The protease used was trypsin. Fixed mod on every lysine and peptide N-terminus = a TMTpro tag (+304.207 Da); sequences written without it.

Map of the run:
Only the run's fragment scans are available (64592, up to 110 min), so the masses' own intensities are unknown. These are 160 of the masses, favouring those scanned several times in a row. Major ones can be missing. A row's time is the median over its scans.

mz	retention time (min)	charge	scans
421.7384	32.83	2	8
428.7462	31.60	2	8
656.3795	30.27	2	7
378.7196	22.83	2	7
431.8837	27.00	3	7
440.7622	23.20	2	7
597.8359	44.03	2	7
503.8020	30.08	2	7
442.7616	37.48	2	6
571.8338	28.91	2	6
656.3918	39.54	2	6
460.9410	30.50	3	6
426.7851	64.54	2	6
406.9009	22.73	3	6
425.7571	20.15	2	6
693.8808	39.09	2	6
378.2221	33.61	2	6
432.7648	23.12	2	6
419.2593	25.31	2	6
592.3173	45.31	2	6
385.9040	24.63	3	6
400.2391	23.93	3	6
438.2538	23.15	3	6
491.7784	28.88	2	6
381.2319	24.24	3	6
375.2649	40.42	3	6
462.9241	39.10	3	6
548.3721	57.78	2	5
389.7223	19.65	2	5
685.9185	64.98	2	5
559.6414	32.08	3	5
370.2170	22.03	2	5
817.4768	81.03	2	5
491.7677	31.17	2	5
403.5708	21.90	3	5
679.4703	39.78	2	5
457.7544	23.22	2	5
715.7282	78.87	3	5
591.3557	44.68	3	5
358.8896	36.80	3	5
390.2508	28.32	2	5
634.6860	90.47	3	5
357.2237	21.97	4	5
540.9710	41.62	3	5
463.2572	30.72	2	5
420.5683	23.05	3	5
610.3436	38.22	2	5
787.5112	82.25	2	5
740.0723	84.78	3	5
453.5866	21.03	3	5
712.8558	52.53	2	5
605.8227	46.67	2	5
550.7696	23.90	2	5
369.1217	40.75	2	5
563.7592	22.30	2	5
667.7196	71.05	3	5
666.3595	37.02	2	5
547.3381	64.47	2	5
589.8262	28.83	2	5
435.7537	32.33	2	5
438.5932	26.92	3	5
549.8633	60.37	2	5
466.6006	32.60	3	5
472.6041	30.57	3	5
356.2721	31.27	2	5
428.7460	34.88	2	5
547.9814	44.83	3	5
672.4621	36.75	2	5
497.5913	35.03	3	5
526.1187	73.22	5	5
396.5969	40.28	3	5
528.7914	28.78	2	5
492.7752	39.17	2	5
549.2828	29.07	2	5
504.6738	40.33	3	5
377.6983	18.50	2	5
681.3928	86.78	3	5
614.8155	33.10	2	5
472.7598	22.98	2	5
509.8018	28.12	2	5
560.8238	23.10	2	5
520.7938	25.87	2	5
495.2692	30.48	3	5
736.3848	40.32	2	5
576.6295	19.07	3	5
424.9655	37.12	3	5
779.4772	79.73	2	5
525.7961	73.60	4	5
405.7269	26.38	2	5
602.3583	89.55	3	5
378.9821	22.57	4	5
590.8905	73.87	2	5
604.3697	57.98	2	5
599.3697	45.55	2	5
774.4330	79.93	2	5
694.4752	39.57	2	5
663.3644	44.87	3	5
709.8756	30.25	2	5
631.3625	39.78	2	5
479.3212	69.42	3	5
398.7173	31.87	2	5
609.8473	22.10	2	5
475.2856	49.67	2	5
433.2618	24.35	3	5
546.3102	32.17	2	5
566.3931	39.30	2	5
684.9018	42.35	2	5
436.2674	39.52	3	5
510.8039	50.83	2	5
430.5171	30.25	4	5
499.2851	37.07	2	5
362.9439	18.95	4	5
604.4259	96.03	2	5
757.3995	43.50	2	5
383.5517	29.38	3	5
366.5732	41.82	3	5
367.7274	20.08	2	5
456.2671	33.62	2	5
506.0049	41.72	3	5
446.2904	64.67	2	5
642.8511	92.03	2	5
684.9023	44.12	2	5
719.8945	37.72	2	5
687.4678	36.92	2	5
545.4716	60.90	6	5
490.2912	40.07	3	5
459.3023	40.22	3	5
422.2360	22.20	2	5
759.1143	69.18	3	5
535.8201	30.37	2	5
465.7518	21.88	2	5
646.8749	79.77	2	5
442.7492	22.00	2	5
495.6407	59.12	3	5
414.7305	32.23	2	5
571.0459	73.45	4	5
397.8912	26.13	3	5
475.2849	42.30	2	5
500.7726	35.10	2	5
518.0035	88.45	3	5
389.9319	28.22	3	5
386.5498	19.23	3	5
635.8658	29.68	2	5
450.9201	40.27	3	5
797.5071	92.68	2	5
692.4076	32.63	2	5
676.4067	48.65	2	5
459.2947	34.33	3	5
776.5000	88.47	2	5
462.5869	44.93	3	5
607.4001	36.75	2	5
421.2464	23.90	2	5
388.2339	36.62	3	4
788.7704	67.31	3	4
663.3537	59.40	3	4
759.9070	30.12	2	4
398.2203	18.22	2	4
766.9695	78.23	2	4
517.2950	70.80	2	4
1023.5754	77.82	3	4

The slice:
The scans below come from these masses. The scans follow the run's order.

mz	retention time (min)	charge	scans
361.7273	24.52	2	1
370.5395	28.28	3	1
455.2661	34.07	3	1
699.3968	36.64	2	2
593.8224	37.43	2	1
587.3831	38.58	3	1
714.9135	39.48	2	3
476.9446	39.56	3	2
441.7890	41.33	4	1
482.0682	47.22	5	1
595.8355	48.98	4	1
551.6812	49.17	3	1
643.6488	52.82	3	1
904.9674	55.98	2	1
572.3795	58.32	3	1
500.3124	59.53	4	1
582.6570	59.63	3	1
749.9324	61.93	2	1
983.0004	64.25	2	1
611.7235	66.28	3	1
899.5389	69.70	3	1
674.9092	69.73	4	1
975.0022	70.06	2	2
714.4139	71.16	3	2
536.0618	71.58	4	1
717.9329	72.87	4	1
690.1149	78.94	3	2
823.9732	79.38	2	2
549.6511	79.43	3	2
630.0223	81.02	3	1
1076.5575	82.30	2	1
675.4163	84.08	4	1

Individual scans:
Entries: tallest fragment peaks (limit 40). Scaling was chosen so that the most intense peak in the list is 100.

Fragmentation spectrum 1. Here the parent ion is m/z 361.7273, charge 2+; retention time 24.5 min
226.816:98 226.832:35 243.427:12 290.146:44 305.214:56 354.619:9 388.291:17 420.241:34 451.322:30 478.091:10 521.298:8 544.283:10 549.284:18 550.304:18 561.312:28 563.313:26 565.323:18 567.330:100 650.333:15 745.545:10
Marked peaks: no assignments
Candidates: no peptide assigned

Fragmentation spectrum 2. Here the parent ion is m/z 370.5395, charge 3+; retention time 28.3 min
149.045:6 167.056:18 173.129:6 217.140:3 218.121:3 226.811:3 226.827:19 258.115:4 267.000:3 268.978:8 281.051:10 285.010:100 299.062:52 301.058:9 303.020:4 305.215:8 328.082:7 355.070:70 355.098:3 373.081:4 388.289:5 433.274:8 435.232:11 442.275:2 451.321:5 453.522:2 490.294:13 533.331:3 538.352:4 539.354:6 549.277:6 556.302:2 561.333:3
Marked peaks: 218.121 is y3^2, 305.215 is whole tag, 433.274 is b1, 435.232 is y3, 490.294 is b2, 533.331 is a3, 549.277 is y4, 561.333 is b3
Candidates:
1) QGANPYR (0.90)

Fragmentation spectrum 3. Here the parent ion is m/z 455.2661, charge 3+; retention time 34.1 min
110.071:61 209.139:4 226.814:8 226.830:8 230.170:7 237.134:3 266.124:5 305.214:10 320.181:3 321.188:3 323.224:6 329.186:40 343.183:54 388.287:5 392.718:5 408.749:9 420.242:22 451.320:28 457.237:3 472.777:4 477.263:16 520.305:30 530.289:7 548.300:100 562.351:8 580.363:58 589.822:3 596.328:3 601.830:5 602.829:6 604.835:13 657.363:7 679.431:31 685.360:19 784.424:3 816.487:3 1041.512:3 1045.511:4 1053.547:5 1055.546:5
Marked peaks: 110.071 is immonium H, 209.139 is int(HV-CO), 237.134 is int(HV), 266.124 is int(GAH), 305.214 is whole tag, 343.183 is b4^2, 392.718 is b5^2, 408.749 is y4^2, 420.242 is b1, 451.320 is y1, 457.237 is b6^2, 472.777 is y6^2, 477.263 is b2, 520.305 is a3, 530.289 is b3-H2O, 548.300 is b3, 562.351 is y2-H2O, 580.363 is y2, 657.363 is a4, 679.431 is y3, 685.360 is b4, 784.424 is b5, 816.487 is y4
Candidates:
1) N[Deamidated]GAHVEK (0.99)

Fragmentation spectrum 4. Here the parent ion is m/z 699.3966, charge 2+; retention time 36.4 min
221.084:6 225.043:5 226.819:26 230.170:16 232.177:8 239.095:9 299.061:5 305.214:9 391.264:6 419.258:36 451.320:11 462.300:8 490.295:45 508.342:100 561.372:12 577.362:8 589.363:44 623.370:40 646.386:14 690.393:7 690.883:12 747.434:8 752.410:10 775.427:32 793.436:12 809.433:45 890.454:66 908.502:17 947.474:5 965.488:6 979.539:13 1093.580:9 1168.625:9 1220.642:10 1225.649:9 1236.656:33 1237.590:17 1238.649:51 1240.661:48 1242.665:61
Marked peaks: 305.214 is whole tag, 451.320 is y1, 462.300 is a2, 490.295 is b2, 508.342 is y2, 561.372 is a3, 589.363 is b3, 623.370 is y3, 690.393 is precursor-H2O^2, 690.883 is precursor-NH3^2, 747.434 is a5, 775.427 is b5, 809.433 is y5, 890.454 is b6, 908.502 is y6, 947.474 is b7
Candidates:
1) ANVADDGK (0.40)

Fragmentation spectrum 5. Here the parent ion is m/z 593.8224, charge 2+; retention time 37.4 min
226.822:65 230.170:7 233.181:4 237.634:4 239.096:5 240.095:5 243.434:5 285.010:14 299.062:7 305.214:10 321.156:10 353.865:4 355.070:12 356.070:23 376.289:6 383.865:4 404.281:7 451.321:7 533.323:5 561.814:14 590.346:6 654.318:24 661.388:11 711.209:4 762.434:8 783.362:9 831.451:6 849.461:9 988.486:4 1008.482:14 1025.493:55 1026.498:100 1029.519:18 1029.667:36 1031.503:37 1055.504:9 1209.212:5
Marked peaks: 305.214 is whole tag, 321.156 is y2-NH3, 376.289 is a1, 404.281 is b1, 533.323 is b2, 590.346 is b3, 654.318 is y6, 661.388 is b4, 762.434 is b5, 783.362 is y7, 831.451 is b6-H2O, 849.461 is b6
Candidates:
1) VEGATSYR (0.99)

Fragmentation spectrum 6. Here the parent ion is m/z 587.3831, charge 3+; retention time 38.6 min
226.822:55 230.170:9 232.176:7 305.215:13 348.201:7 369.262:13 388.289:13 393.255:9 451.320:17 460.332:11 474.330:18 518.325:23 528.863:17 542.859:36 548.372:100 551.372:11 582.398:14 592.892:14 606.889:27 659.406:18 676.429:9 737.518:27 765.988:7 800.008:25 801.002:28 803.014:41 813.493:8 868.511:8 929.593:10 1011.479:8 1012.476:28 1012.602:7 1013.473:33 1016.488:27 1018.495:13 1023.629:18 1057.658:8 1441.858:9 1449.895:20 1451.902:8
Marked peaks: 305.215 is whole tag, 348.201 is int(PLH), 369.262 is b1^2, 451.320 is y1, 474.330 is b3^2, 542.859 is b4^2, 548.372 is y2, 606.889 is b5^2, 659.406 is y3-NH3, 676.429 is y3, 737.518 is b1, 813.493 is y4, 1023.629 is y6
Candidates:
1) KPLHQPK (0.99)

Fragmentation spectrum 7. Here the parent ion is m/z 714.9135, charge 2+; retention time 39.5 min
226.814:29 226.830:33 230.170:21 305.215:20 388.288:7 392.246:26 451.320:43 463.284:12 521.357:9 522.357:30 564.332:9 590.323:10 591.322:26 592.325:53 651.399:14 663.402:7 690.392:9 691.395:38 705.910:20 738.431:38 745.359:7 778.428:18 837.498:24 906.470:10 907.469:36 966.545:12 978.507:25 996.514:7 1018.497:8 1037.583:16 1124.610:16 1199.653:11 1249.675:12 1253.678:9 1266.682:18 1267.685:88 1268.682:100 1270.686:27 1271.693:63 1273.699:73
Marked peaks: 305.215 is whole tag, 392.246 is b1, 451.320 is y1, 463.284 is b2, 522.357 is y2, 564.332 is a3, 592.325 is b3, 651.399 is y3, 663.402 is a4, 691.395 is b4, 705.910 is precursor-H2O^2, 738.431 is y4, 778.428 is b5, 837.498 is y5, 907.469 is b6, 966.545 is y6, 978.507 is b7, 1037.583 is y7
Candidates:
1) SAEVSEAK (0.99)

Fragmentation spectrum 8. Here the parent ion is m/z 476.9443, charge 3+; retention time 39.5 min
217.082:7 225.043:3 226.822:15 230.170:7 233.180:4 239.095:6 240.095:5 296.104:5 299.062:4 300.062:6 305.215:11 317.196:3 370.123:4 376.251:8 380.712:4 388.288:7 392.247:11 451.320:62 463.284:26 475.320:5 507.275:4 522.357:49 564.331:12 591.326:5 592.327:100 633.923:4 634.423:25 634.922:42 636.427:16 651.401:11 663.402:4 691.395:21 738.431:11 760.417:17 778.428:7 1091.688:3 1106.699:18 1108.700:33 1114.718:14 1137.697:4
The same neutral mass as scan 7, at another charge and at about the same time. The peaks in common include that scan's b2, b3, b4, b5, y1, y2, y3 and y4.
Marked peaks: 217.082 is int(SE), 305.215 is whole tag, 317.196 is y3-H2O^2, 392.247 is b1, 451.320 is y1, 463.284 is b2, 522.357 is y2, 564.331 is a3, 592.327 is b3, 651.401 is y3, 663.402 is a4, 691.395 is b4, 738.431 is y4, 760.417 is b5-H2O, 778.428 is b5
Candidates:
1) SAEVSEAK (0.99)

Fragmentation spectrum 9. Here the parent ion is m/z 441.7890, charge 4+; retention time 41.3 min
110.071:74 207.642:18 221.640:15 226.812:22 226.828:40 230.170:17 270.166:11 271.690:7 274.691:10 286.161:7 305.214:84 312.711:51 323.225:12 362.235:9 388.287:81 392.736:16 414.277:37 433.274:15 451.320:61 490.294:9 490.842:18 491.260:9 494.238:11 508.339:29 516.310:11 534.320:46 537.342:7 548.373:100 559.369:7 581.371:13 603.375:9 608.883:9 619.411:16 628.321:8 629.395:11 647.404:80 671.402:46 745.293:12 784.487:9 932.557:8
Marked peaks: 110.071 is immonium H, 274.691 is y2^2, 305.214 is whole tag, 362.235 is b1, 392.736 is b5^2, 433.274 is b2, 451.320 is y1, 490.842 is y3^2, 516.310 is b3-H2O, 534.320 is b3, 548.373 is y2, 559.369 is y4^2, 608.883 is b6^2, 619.411 is a4, 629.395 is b4-H2O, 647.404 is b4
Candidates:
1) GATLHKPK (0.99)

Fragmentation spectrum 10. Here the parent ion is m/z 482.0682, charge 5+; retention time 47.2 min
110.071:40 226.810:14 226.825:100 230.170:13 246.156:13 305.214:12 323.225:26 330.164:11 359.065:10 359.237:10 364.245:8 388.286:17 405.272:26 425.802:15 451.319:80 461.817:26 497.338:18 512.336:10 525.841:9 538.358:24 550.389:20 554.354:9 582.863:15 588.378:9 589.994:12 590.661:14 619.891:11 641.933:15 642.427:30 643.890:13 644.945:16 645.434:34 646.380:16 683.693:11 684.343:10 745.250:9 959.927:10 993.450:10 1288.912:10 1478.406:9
Marked peaks: no assignments
Candidates: not identified

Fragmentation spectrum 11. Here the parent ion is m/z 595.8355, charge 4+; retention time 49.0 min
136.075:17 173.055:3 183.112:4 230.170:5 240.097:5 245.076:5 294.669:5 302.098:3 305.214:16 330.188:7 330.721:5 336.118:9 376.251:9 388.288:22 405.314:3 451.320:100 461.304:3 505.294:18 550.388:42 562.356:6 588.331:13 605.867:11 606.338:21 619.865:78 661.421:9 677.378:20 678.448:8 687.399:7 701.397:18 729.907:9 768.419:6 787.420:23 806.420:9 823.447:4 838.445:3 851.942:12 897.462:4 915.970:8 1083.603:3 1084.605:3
Marked peaks: 136.075 is immonium Y, 173.055 is int(GD), 245.076 is int(DE), 302.098 is int(GDE), 305.214 is whole tag, 336.118 is int(YGD), 376.251 is b1, 451.320 is y1, 505.294 is b2, 550.388 is y2, 588.331 is b3-H2O, 606.338 is b3, 619.865 is b6^2, 661.421 is y3-NH3, 677.378 is b4, 678.448 is y3, 701.397 is b7^2, 729.907 is b8^2, 768.419 is int(KYGD), 787.420 is b9^2, 806.420 is b5, 851.942 is b10^2, 915.970 is b11^2
Candidates:
1) AETAEKYGDEQVK (0.99)

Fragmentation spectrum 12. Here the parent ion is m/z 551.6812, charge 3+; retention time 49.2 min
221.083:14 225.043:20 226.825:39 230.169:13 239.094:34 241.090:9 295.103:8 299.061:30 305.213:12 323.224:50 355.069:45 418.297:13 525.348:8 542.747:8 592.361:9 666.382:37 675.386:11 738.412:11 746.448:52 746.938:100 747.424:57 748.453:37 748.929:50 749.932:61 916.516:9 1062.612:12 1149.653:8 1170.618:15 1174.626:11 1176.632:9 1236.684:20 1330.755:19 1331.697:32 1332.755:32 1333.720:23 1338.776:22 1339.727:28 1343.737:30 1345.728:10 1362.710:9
Marked peaks: 305.213 is whole tag, 525.348 is b4^2, 916.516 is y9
Candidates:
1) KIAQLGSTAR (0.55)

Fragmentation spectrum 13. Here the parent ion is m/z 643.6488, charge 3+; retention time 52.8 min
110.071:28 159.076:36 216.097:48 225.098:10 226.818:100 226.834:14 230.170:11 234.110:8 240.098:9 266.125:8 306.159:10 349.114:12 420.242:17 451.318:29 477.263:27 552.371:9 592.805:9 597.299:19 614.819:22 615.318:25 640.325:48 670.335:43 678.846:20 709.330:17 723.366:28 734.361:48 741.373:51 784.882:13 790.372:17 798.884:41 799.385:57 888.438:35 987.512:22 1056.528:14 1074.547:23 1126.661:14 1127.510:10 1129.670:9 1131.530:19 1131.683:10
Marked peaks: 110.071 is immonium H, 159.076 is y2-H2O, 216.097 is y3-H2O, 225.098 is int(SH), 234.110 is y3, 266.125 is int(HQ), 420.242 is b1, 477.263 is b2, 597.299 is b8-H2O^2, 640.325 is b3, 670.335 is b9^2, 723.366 is b4-H2O, 734.361 is b10^2, 741.373 is b4, 790.372 is b11-NH3^2, 798.884 is b11^2, 799.385 is b11^2 isotope, 888.438 is b5, 987.512 is b6, 1056.528 is b7-H2O, 1074.547 is b7
Candidates:
1) DGYTFVSHQQEVGTG (0.99)

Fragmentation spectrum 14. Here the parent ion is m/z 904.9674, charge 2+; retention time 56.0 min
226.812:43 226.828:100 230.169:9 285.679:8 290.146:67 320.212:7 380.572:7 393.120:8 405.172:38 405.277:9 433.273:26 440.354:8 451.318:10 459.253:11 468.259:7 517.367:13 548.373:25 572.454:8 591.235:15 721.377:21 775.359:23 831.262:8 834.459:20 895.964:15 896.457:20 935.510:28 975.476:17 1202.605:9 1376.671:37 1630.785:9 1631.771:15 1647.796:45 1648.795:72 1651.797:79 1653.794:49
Marked peaks: 290.146 is y2, 405.172 is y3, 405.277 is a1, 433.273 is b1, 591.235 is y5, 721.377 is b4, 775.359 is y7, 834.459 is b5, 895.964 is precursor-H2O^2, 896.457 is precursor-NH3^2, 935.510 is b6, 975.476 is y9, 1202.605 is y11, 1376.671 is y13
Candidates:
1) QSSNITVALADDDR (0.99)

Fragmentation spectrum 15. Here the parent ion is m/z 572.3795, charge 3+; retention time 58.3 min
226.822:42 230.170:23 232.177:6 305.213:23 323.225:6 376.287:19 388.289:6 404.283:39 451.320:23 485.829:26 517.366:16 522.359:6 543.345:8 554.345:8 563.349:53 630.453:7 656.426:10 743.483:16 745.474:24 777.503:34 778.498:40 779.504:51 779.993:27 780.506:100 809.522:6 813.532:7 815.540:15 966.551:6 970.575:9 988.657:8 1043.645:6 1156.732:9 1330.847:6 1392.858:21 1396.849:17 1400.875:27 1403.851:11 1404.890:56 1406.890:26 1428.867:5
Marked peaks: 305.213 is whole tag, 376.287 is a1, 404.283 is b1, 451.320 is y1, 485.829 is y3^2, 517.366 is b2, 543.345 is y4^2, 630.453 is b3, 656.426 is y6^2, 745.474 is b4
Candidates:
1) VILDSKK (0.95)

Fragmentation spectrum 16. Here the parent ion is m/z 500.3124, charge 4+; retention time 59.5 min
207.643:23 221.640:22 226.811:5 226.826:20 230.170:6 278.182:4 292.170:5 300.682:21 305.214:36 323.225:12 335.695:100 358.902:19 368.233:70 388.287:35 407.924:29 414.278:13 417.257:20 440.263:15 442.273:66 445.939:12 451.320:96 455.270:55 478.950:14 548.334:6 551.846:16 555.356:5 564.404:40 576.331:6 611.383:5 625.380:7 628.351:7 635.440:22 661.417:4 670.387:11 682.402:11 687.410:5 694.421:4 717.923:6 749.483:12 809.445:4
Marked peaks: 221.640 is b1^2, 278.182 is b2^2, 305.214 is whole tag, 335.695 is b3^2, 368.233 is b4^3, 414.278 is a1, 417.257 is b5^3, 440.263 is y5-NH3^2, 442.273 is b1, 451.320 is y1, 455.270 is b6^3, 478.950 is b7^3, 548.334 is int(DK), 551.846 is b4^2, 555.356 is b2, 564.404 is y2, 625.380 is b5^2, 635.440 is y3, 661.417 is int(LDK), 670.387 is b3, 682.402 is b6^2, 694.421 is int(KFN), 717.923 is b7^2, 749.483 is y4, 809.445 is int(DKFN)
Candidates:
1) HLDKFNALK (0.99)

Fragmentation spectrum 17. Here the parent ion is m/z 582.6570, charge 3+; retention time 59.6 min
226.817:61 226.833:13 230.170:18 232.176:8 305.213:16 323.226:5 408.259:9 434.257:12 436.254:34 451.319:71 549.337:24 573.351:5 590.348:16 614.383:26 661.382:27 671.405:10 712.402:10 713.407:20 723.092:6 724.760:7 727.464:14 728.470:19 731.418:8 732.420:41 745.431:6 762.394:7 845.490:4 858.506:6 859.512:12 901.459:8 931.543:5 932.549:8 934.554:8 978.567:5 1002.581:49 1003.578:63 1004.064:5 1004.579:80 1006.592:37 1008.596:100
Marked peaks: 305.213 is whole tag, 434.257 is b1, 451.319 is y1, 590.348 is b3, 614.383 is y2, 661.382 is b4, 671.405 is y3, 732.420 is b5, 901.459 is y5
Candidates:
1) EVGAALDDGYK (0.99)

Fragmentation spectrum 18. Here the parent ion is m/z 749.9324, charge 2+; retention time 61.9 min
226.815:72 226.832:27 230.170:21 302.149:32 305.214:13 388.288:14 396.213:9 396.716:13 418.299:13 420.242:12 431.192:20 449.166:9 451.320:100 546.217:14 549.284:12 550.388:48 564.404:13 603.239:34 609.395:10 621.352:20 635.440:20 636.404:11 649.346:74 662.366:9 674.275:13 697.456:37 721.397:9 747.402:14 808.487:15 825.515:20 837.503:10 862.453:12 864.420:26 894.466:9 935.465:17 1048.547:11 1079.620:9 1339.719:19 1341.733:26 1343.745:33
Marked peaks: 305.214 is whole tag, 420.242 is b1, 451.320 is y1, 549.284 is b2, 564.404 is y2, 635.440 is y3, 662.366 is b3, 837.503 is y5, 864.420 is b5, 935.465 is b6, 1048.547 is b7, 1079.620 is y7
Candidates:
1) DELSDALK (0.99)

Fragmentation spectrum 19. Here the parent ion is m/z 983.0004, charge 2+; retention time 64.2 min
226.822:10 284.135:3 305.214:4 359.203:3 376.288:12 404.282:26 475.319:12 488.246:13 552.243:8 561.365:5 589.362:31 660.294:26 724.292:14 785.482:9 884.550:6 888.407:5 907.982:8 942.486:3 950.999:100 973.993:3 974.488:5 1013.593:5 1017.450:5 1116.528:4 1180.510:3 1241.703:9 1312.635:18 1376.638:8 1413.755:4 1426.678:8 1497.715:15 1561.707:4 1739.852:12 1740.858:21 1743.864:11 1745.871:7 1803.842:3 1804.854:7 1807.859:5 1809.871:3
Marked peaks: 305.214 is whole tag, 359.203 is y3-CH4SO, 376.288 is a1, 404.282 is b1, 475.319 is b2, 488.246 is y4-CH4SO, 552.243 is y4, 561.365 is a3, 589.362 is b3, 660.294 is y6-CH4SO, 724.292 is y6, 785.482 is b5, 884.550 is b6, 888.407 is y8-CH4SO, 950.999 is precursor-CH4SO^2, 973.993 is precursor-H2O^2, 974.488 is precursor-NH3^2, 1013.593 is b7, 1017.450 is y9-CH4SO, 1180.510 is y10, 1241.703 is b9, 1312.635 is y12-CH4SO, 1376.638 is y12, 1413.755 is b11, 1426.678 is y13-CH4SO, 1497.715 is y14-CH4SO, 1561.707 is y14
Candidates:
1) VANPVVELDGDEM[Oxidation]TR (0.99)

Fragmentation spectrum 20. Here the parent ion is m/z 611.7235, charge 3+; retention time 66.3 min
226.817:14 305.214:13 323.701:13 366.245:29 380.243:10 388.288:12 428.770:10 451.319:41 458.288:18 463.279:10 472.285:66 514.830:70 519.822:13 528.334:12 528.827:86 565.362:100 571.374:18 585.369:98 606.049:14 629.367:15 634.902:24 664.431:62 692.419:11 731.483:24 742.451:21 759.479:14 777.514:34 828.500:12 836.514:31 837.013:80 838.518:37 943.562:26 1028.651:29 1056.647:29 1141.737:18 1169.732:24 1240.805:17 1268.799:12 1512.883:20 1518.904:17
Marked peaks: 305.214 is whole tag, 323.701 is b3^2, 380.243 is b4^2, 428.770 is b5^2, 451.319 is y1, 458.288 is y10^3, 463.279 is b6-H2O^2, 472.285 is b6^2, 519.822 is b7-H2O^2, 528.827 is b7^2, 565.362 is y2, 585.369 is b8^2, 606.049 is precursor-NH3^3, 629.367 is b3-NH3, 634.902 is b9^2, 664.431 is y3, 731.483 is a4, 742.451 is b4-NH3, 759.479 is b4, 777.514 is y4, 838.518 is b5-H2O, 943.562 is b6, 1028.651 is a7, 1056.647 is b7, 1141.737 is a8, 1169.732 is b8, 1240.805 is a9, 1268.799 is b9
Candidates:
1) RANIPSILVNK (0.50)
2) RANIPSIIVNK (0.50)
Leucine and isoleucine cannot be told apart here.

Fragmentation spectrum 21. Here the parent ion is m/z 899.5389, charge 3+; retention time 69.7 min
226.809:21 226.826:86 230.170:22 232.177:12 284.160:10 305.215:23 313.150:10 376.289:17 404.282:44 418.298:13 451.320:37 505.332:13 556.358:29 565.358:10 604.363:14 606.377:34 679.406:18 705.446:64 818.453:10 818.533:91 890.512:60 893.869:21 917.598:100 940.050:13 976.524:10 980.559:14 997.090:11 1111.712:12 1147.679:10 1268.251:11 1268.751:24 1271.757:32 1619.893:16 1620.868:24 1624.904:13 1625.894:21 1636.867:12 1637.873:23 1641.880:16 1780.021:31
Marked peaks: 284.160 is int(VPS), 305.215 is whole tag, 313.150 is int(PSQ), 376.289 is a1, 404.282 is b1, 451.320 is y1, 505.332 is b2, 556.358 is y4^2, 565.358 is y2, 606.377 is b3, 679.406 is y3, 705.446 is b4, 818.533 is b5, 890.512 is y10^2, 893.869 is precursor-NH3^3, 917.598 is b6, 940.050 is y11^2, 1111.712 is y4, 1780.021 is y10
Candidates:
1) VTTVLVPSQLQDKNNK (0.99)
Probable co-eluting peptide: LADVDSAIEEK (2+), giving 604.363 is b3, 818.453 is b5, 976.524 is b7, 980.559 is y6

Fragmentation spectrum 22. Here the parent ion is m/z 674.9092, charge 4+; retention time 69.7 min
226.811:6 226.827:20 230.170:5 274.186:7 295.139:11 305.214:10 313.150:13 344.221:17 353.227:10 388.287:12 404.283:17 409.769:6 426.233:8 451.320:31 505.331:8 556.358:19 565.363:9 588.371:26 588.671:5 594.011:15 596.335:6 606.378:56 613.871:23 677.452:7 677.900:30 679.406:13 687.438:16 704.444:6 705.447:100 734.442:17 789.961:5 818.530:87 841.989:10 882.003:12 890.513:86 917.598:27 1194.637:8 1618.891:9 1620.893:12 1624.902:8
The same neutral mass as scan 21, in a different charge state and at about the same time. The peaks in common include that scan's b4, b5, b6, y1, y2, y3, y4^2 and y10^2.
Marked peaks: 295.139 is int(PSQ-H2O), 305.214 is whole tag, 313.150 is int(PSQ), 404.283 is b1, 426.233 is int(PSQL), 451.320 is y1, 505.331 is b2, 556.358 is y4^2, 565.363 is y2, 588.371 is b3-H2O, 594.011 is y10^3, 606.378 is b3, 613.871 is y5^2, 677.452 is a4, 677.900 is y6^2, 679.406 is y3, 687.438 is b4-H2O, 705.447 is b4, 734.442 is y7^2, 789.961 is y8-NH3^2, 818.530 is b5, 841.989 is y9^2, 882.003 is y10-NH3^2, 890.513 is y10^2, 917.598 is b6
Candidates:
1) VTTVLVPSQLQDKNNK (0.99)

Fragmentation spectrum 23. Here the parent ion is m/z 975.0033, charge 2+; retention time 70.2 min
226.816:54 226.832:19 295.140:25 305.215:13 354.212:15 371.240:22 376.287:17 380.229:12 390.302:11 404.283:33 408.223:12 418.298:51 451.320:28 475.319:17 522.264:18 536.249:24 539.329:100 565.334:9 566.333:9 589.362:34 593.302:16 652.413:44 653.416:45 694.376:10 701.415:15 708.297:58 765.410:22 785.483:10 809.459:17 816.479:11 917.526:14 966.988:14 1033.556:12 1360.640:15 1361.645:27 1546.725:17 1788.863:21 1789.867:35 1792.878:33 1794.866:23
Relative to scan 19, the neutral mass is about 15.99 Da lighter. The peaks in common include that scan's b1, b2, b3 and b5. Moved by the same mass: scan 19's y4 to 536.249, y6 to 708.297, y12 to 1360.640.
Marked peaks: 305.215 is whole tag, 376.287 is a1, 404.283 is b1, 475.319 is b2, 536.249 is y4, 589.362 is b3, 708.297 is y6, 785.483 is b5, 1360.640 is y12
Candidates:
1) VANPVVELDGDEMTR (0.90)

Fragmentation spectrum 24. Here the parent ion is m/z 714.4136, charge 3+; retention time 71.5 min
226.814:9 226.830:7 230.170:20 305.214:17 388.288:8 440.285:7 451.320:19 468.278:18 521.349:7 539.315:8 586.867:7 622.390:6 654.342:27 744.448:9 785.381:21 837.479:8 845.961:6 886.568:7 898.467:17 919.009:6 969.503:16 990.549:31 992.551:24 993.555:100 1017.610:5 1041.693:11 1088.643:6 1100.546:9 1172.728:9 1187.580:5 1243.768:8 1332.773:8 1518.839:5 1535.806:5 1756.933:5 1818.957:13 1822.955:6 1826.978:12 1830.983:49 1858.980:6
Marked peaks: 305.214 is whole tag, 440.285 is a1, 451.320 is y1, 468.278 is b1, 521.349 is y4^2, 539.315 is b2, 586.867 is y5^2, 622.390 is y6^2, 654.342 is b3, 744.448 is y8^2, 785.381 is b4, 837.479 is y10^2, 845.961 is b10^2, 898.467 is b5, 969.503 is b6, 1041.693 is y4, 1100.546 is b7, 1172.728 is y5, 1187.580 is b8, 1243.768 is y6
Candidates:
1) YADMLAMSAKK (0.99)

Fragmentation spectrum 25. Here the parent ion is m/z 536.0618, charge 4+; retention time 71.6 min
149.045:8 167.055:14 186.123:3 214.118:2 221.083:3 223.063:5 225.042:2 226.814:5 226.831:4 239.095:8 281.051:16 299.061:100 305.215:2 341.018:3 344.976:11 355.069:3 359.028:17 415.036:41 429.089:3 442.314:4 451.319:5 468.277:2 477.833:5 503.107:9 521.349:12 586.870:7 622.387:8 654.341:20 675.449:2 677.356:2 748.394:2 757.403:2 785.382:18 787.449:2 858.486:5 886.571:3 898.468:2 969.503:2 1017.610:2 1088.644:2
Same neutral mass as scan 24, at another charge and at about the same time. The peaks in common include that scan's b3, b4, b5, b6, y1, y4^2, y5^2 and y6^2.
Marked peaks: 305.215 is whole tag, 442.314 is y2^2, 451.319 is y1, 468.277 is b1, 477.833 is y3^2, 521.349 is y4^2, 586.870 is y5^2, 622.387 is y6^2, 654.341 is b3, 785.382 is b4, 898.468 is b5, 969.503 is b6
Candidates:
1) YADMLAMSAKK (0.99)

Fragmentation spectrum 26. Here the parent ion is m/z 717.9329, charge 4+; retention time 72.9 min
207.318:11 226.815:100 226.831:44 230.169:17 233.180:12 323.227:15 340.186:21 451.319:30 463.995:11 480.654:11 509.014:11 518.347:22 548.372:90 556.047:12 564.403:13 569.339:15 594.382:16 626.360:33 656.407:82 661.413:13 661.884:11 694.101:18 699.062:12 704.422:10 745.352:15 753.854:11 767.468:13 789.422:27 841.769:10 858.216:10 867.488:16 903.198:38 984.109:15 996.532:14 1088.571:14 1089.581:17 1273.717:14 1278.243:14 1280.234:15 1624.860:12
Marked peaks: 480.654 is b6^3, 518.347 is b7^3, 556.047 is b8^3, 569.339 is y5, 594.382 is b9^3, 626.360 is y6, 656.407 is b11^3, 694.101 is b12^3, 767.468 is b14^3, 789.422 is y7, 984.109 is b11^2, 1088.571 is y10, 1089.581 is y10 isotope
Candidates:
1) KGGKVGLLDADIYGPSIPR (0.70)

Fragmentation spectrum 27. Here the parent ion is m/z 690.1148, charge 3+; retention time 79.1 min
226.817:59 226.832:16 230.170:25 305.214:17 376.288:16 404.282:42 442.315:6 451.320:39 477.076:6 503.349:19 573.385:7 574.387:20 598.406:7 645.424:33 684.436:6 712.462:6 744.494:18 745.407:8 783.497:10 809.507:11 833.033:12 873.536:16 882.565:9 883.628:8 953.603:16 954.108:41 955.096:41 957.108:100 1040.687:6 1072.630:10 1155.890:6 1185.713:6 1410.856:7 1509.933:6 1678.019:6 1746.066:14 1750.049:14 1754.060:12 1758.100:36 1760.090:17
Marked peaks: 305.214 is whole tag, 376.288 is a1, 404.282 is b1, 442.315 is y2^2, 451.320 is y1, 503.349 is b2, 574.387 is b3, 598.406 is y5^2, 645.424 is b4, 684.436 is precursor-NH3^3, 712.462 is y7^2, 744.494 is b5, 783.497 is y9^2, 809.507 is b10^2, 833.033 is y10^2, 873.536 is b6, 883.628 is y2, 1072.630 is b8, 1185.713 is b9
Candidates:
1) VVAAVEAQLKK (0.99)

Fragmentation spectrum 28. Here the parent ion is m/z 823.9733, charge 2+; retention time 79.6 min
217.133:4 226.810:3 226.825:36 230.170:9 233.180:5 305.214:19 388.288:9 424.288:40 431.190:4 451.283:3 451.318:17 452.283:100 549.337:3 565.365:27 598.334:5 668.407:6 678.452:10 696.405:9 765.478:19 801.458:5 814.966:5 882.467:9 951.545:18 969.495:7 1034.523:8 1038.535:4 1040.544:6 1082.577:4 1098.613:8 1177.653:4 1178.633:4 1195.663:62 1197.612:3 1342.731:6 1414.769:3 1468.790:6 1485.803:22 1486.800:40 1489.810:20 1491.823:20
Marked peaks: 305.214 is whole tag, 424.288 is a1, 431.190 is int(PFGE), 451.318 is y1, 452.283 is b1, 549.337 is b2, 565.365 is y2, 598.334 is y8^2, 668.407 is a3, 678.452 is y3, 696.405 is b3, 765.478 is y4, 814.966 is precursor-H2O^2, 882.467 is b5, 951.545 is y6, 969.495 is b6, 1082.577 is b7, 1098.613 is y7, 1177.653 is y8-H2O, 1195.663 is y8
Candidates:
1) FPFGESLNK (0.99)

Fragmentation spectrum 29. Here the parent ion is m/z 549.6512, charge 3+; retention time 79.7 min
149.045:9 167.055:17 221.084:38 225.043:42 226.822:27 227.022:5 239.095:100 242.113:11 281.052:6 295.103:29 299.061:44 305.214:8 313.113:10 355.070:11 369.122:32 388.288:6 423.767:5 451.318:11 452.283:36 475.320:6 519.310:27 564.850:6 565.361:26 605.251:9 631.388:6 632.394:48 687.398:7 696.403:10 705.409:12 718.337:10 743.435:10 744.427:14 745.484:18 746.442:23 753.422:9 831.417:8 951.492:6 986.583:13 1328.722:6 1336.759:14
The same neutral mass as scan 28, in a different charge state and at about the same time. The peaks in common include scan 28's b1, b3, y1 and y2.
Marked peaks: 305.214 is whole tag, 451.318 is y1, 452.283 is b1, 565.361 is y2, 696.403 is b3, 753.422 is b4, 951.492 is b6-H2O
Candidates:
1) FPFGESLNK (0.90)
Probable co-eluting peptide: AVETLILDEADR (3+), giving 475.320 is b2, 605.251 is y5, 705.409 is b4, 718.337 is y6, 831.417 is y7

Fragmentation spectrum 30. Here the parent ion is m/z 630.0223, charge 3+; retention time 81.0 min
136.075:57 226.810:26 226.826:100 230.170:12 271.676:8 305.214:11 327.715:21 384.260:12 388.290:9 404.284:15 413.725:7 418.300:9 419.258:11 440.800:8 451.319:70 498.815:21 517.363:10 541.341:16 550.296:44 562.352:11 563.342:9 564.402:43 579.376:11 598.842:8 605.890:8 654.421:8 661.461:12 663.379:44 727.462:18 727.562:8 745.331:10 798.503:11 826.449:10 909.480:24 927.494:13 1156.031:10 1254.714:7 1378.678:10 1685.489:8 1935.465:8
Marked peaks: 136.075 is immonium Y, 305.214 is whole tag, 419.258 is b1, 451.319 is y1, 550.296 is b2, 564.402 is y2, 663.379 is b3, 727.462 is y3, 798.503 is y4, 826.449 is b4, 909.480 is b5-H2O, 927.494 is b5
Candidates:
1) NMIYTYAYLK (0.99)

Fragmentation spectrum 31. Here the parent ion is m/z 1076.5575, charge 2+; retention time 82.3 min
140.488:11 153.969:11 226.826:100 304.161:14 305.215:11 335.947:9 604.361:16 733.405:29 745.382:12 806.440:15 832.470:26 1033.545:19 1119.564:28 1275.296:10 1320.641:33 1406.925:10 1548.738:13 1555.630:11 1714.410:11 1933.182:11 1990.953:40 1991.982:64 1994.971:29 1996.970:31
Marked peaks: 304.161 is y2, 305.215 is whole tag, 604.361 is b3, 733.405 is b4, 806.440 is y6, 832.470 is b5, 1033.545 is b7, 1119.564 is y9, 1320.641 is y11, 1548.738 is y13
Candidates:
1) GLEEVSNPSELFLEER (0.90)

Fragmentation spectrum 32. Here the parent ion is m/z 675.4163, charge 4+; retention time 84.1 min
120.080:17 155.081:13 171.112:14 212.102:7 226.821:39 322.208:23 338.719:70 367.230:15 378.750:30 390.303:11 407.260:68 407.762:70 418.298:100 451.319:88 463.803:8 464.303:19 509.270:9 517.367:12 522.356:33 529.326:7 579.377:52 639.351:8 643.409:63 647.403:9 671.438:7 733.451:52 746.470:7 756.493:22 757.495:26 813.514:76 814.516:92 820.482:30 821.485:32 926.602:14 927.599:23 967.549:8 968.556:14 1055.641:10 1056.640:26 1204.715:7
Marked peaks: 120.080 is immonium F, 155.081 is int(GP), 171.112 is int(LG), 212.102 is int(GPG), 390.303 is a1, 418.298 is b1, 451.319 is y1, 643.409 is b3, 746.470 is int(AKEL), 756.493 is b4, 757.495 is b4 isotope, 813.514 is b5, 814.516 is b5 isotope, 926.602 is b6, 927.599 is b6 isotope, 1055.641 is b7, 1056.640 is b7 isotope
Candidates:
1) LPQLGIEFSGPGAKELK via the M+2 peak (0.90)

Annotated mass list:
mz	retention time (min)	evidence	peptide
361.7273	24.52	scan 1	not assigned
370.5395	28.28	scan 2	QGANPYR
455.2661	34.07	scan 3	N[Deamidated]GAHVEK
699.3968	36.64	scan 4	ANVADDGK (only a guess)
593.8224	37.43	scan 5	VEGATSYR
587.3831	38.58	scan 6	KPLHQPK
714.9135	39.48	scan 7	SAEVSEAK
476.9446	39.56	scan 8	SAEVSEAK
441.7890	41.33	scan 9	GATLHKPK
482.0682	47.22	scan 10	not assigned
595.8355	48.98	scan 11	AETAEKYGDEQVK
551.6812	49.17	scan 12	KIAQLGSTAR (uncertain)
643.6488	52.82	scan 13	DGYTFVSHQQEVGTG
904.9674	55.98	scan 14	QSSNITVALADDDR
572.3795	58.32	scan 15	VILDSKK
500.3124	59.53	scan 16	HLDKFNALK
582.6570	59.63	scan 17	EVGAALDDGYK
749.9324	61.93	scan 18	DELSDALK
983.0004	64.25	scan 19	VANPVVELDGDEM[Oxidation]TR
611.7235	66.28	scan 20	RANIPSILVNK (I or L uncertain)
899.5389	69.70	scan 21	VTTVLVPSQLQDKNNK
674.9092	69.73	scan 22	VTTVLVPSQLQDKNNK
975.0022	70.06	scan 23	VANPVVELDGDEMTR
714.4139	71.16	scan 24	YADMLAMSAKK
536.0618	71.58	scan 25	YADMLAMSAKK
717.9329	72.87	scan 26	KGGKVGLLDADIYGPSIPR (uncertain)
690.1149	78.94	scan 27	VVAAVEAQLKK
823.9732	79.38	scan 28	FPFGESLNK
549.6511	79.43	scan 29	FPFGESLNK
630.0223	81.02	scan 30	NMIYTYAYLK
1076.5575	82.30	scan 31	GLEEVSNPSELFLEER
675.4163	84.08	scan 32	LPQLGIEFSGPGAKELK via the M+2 peak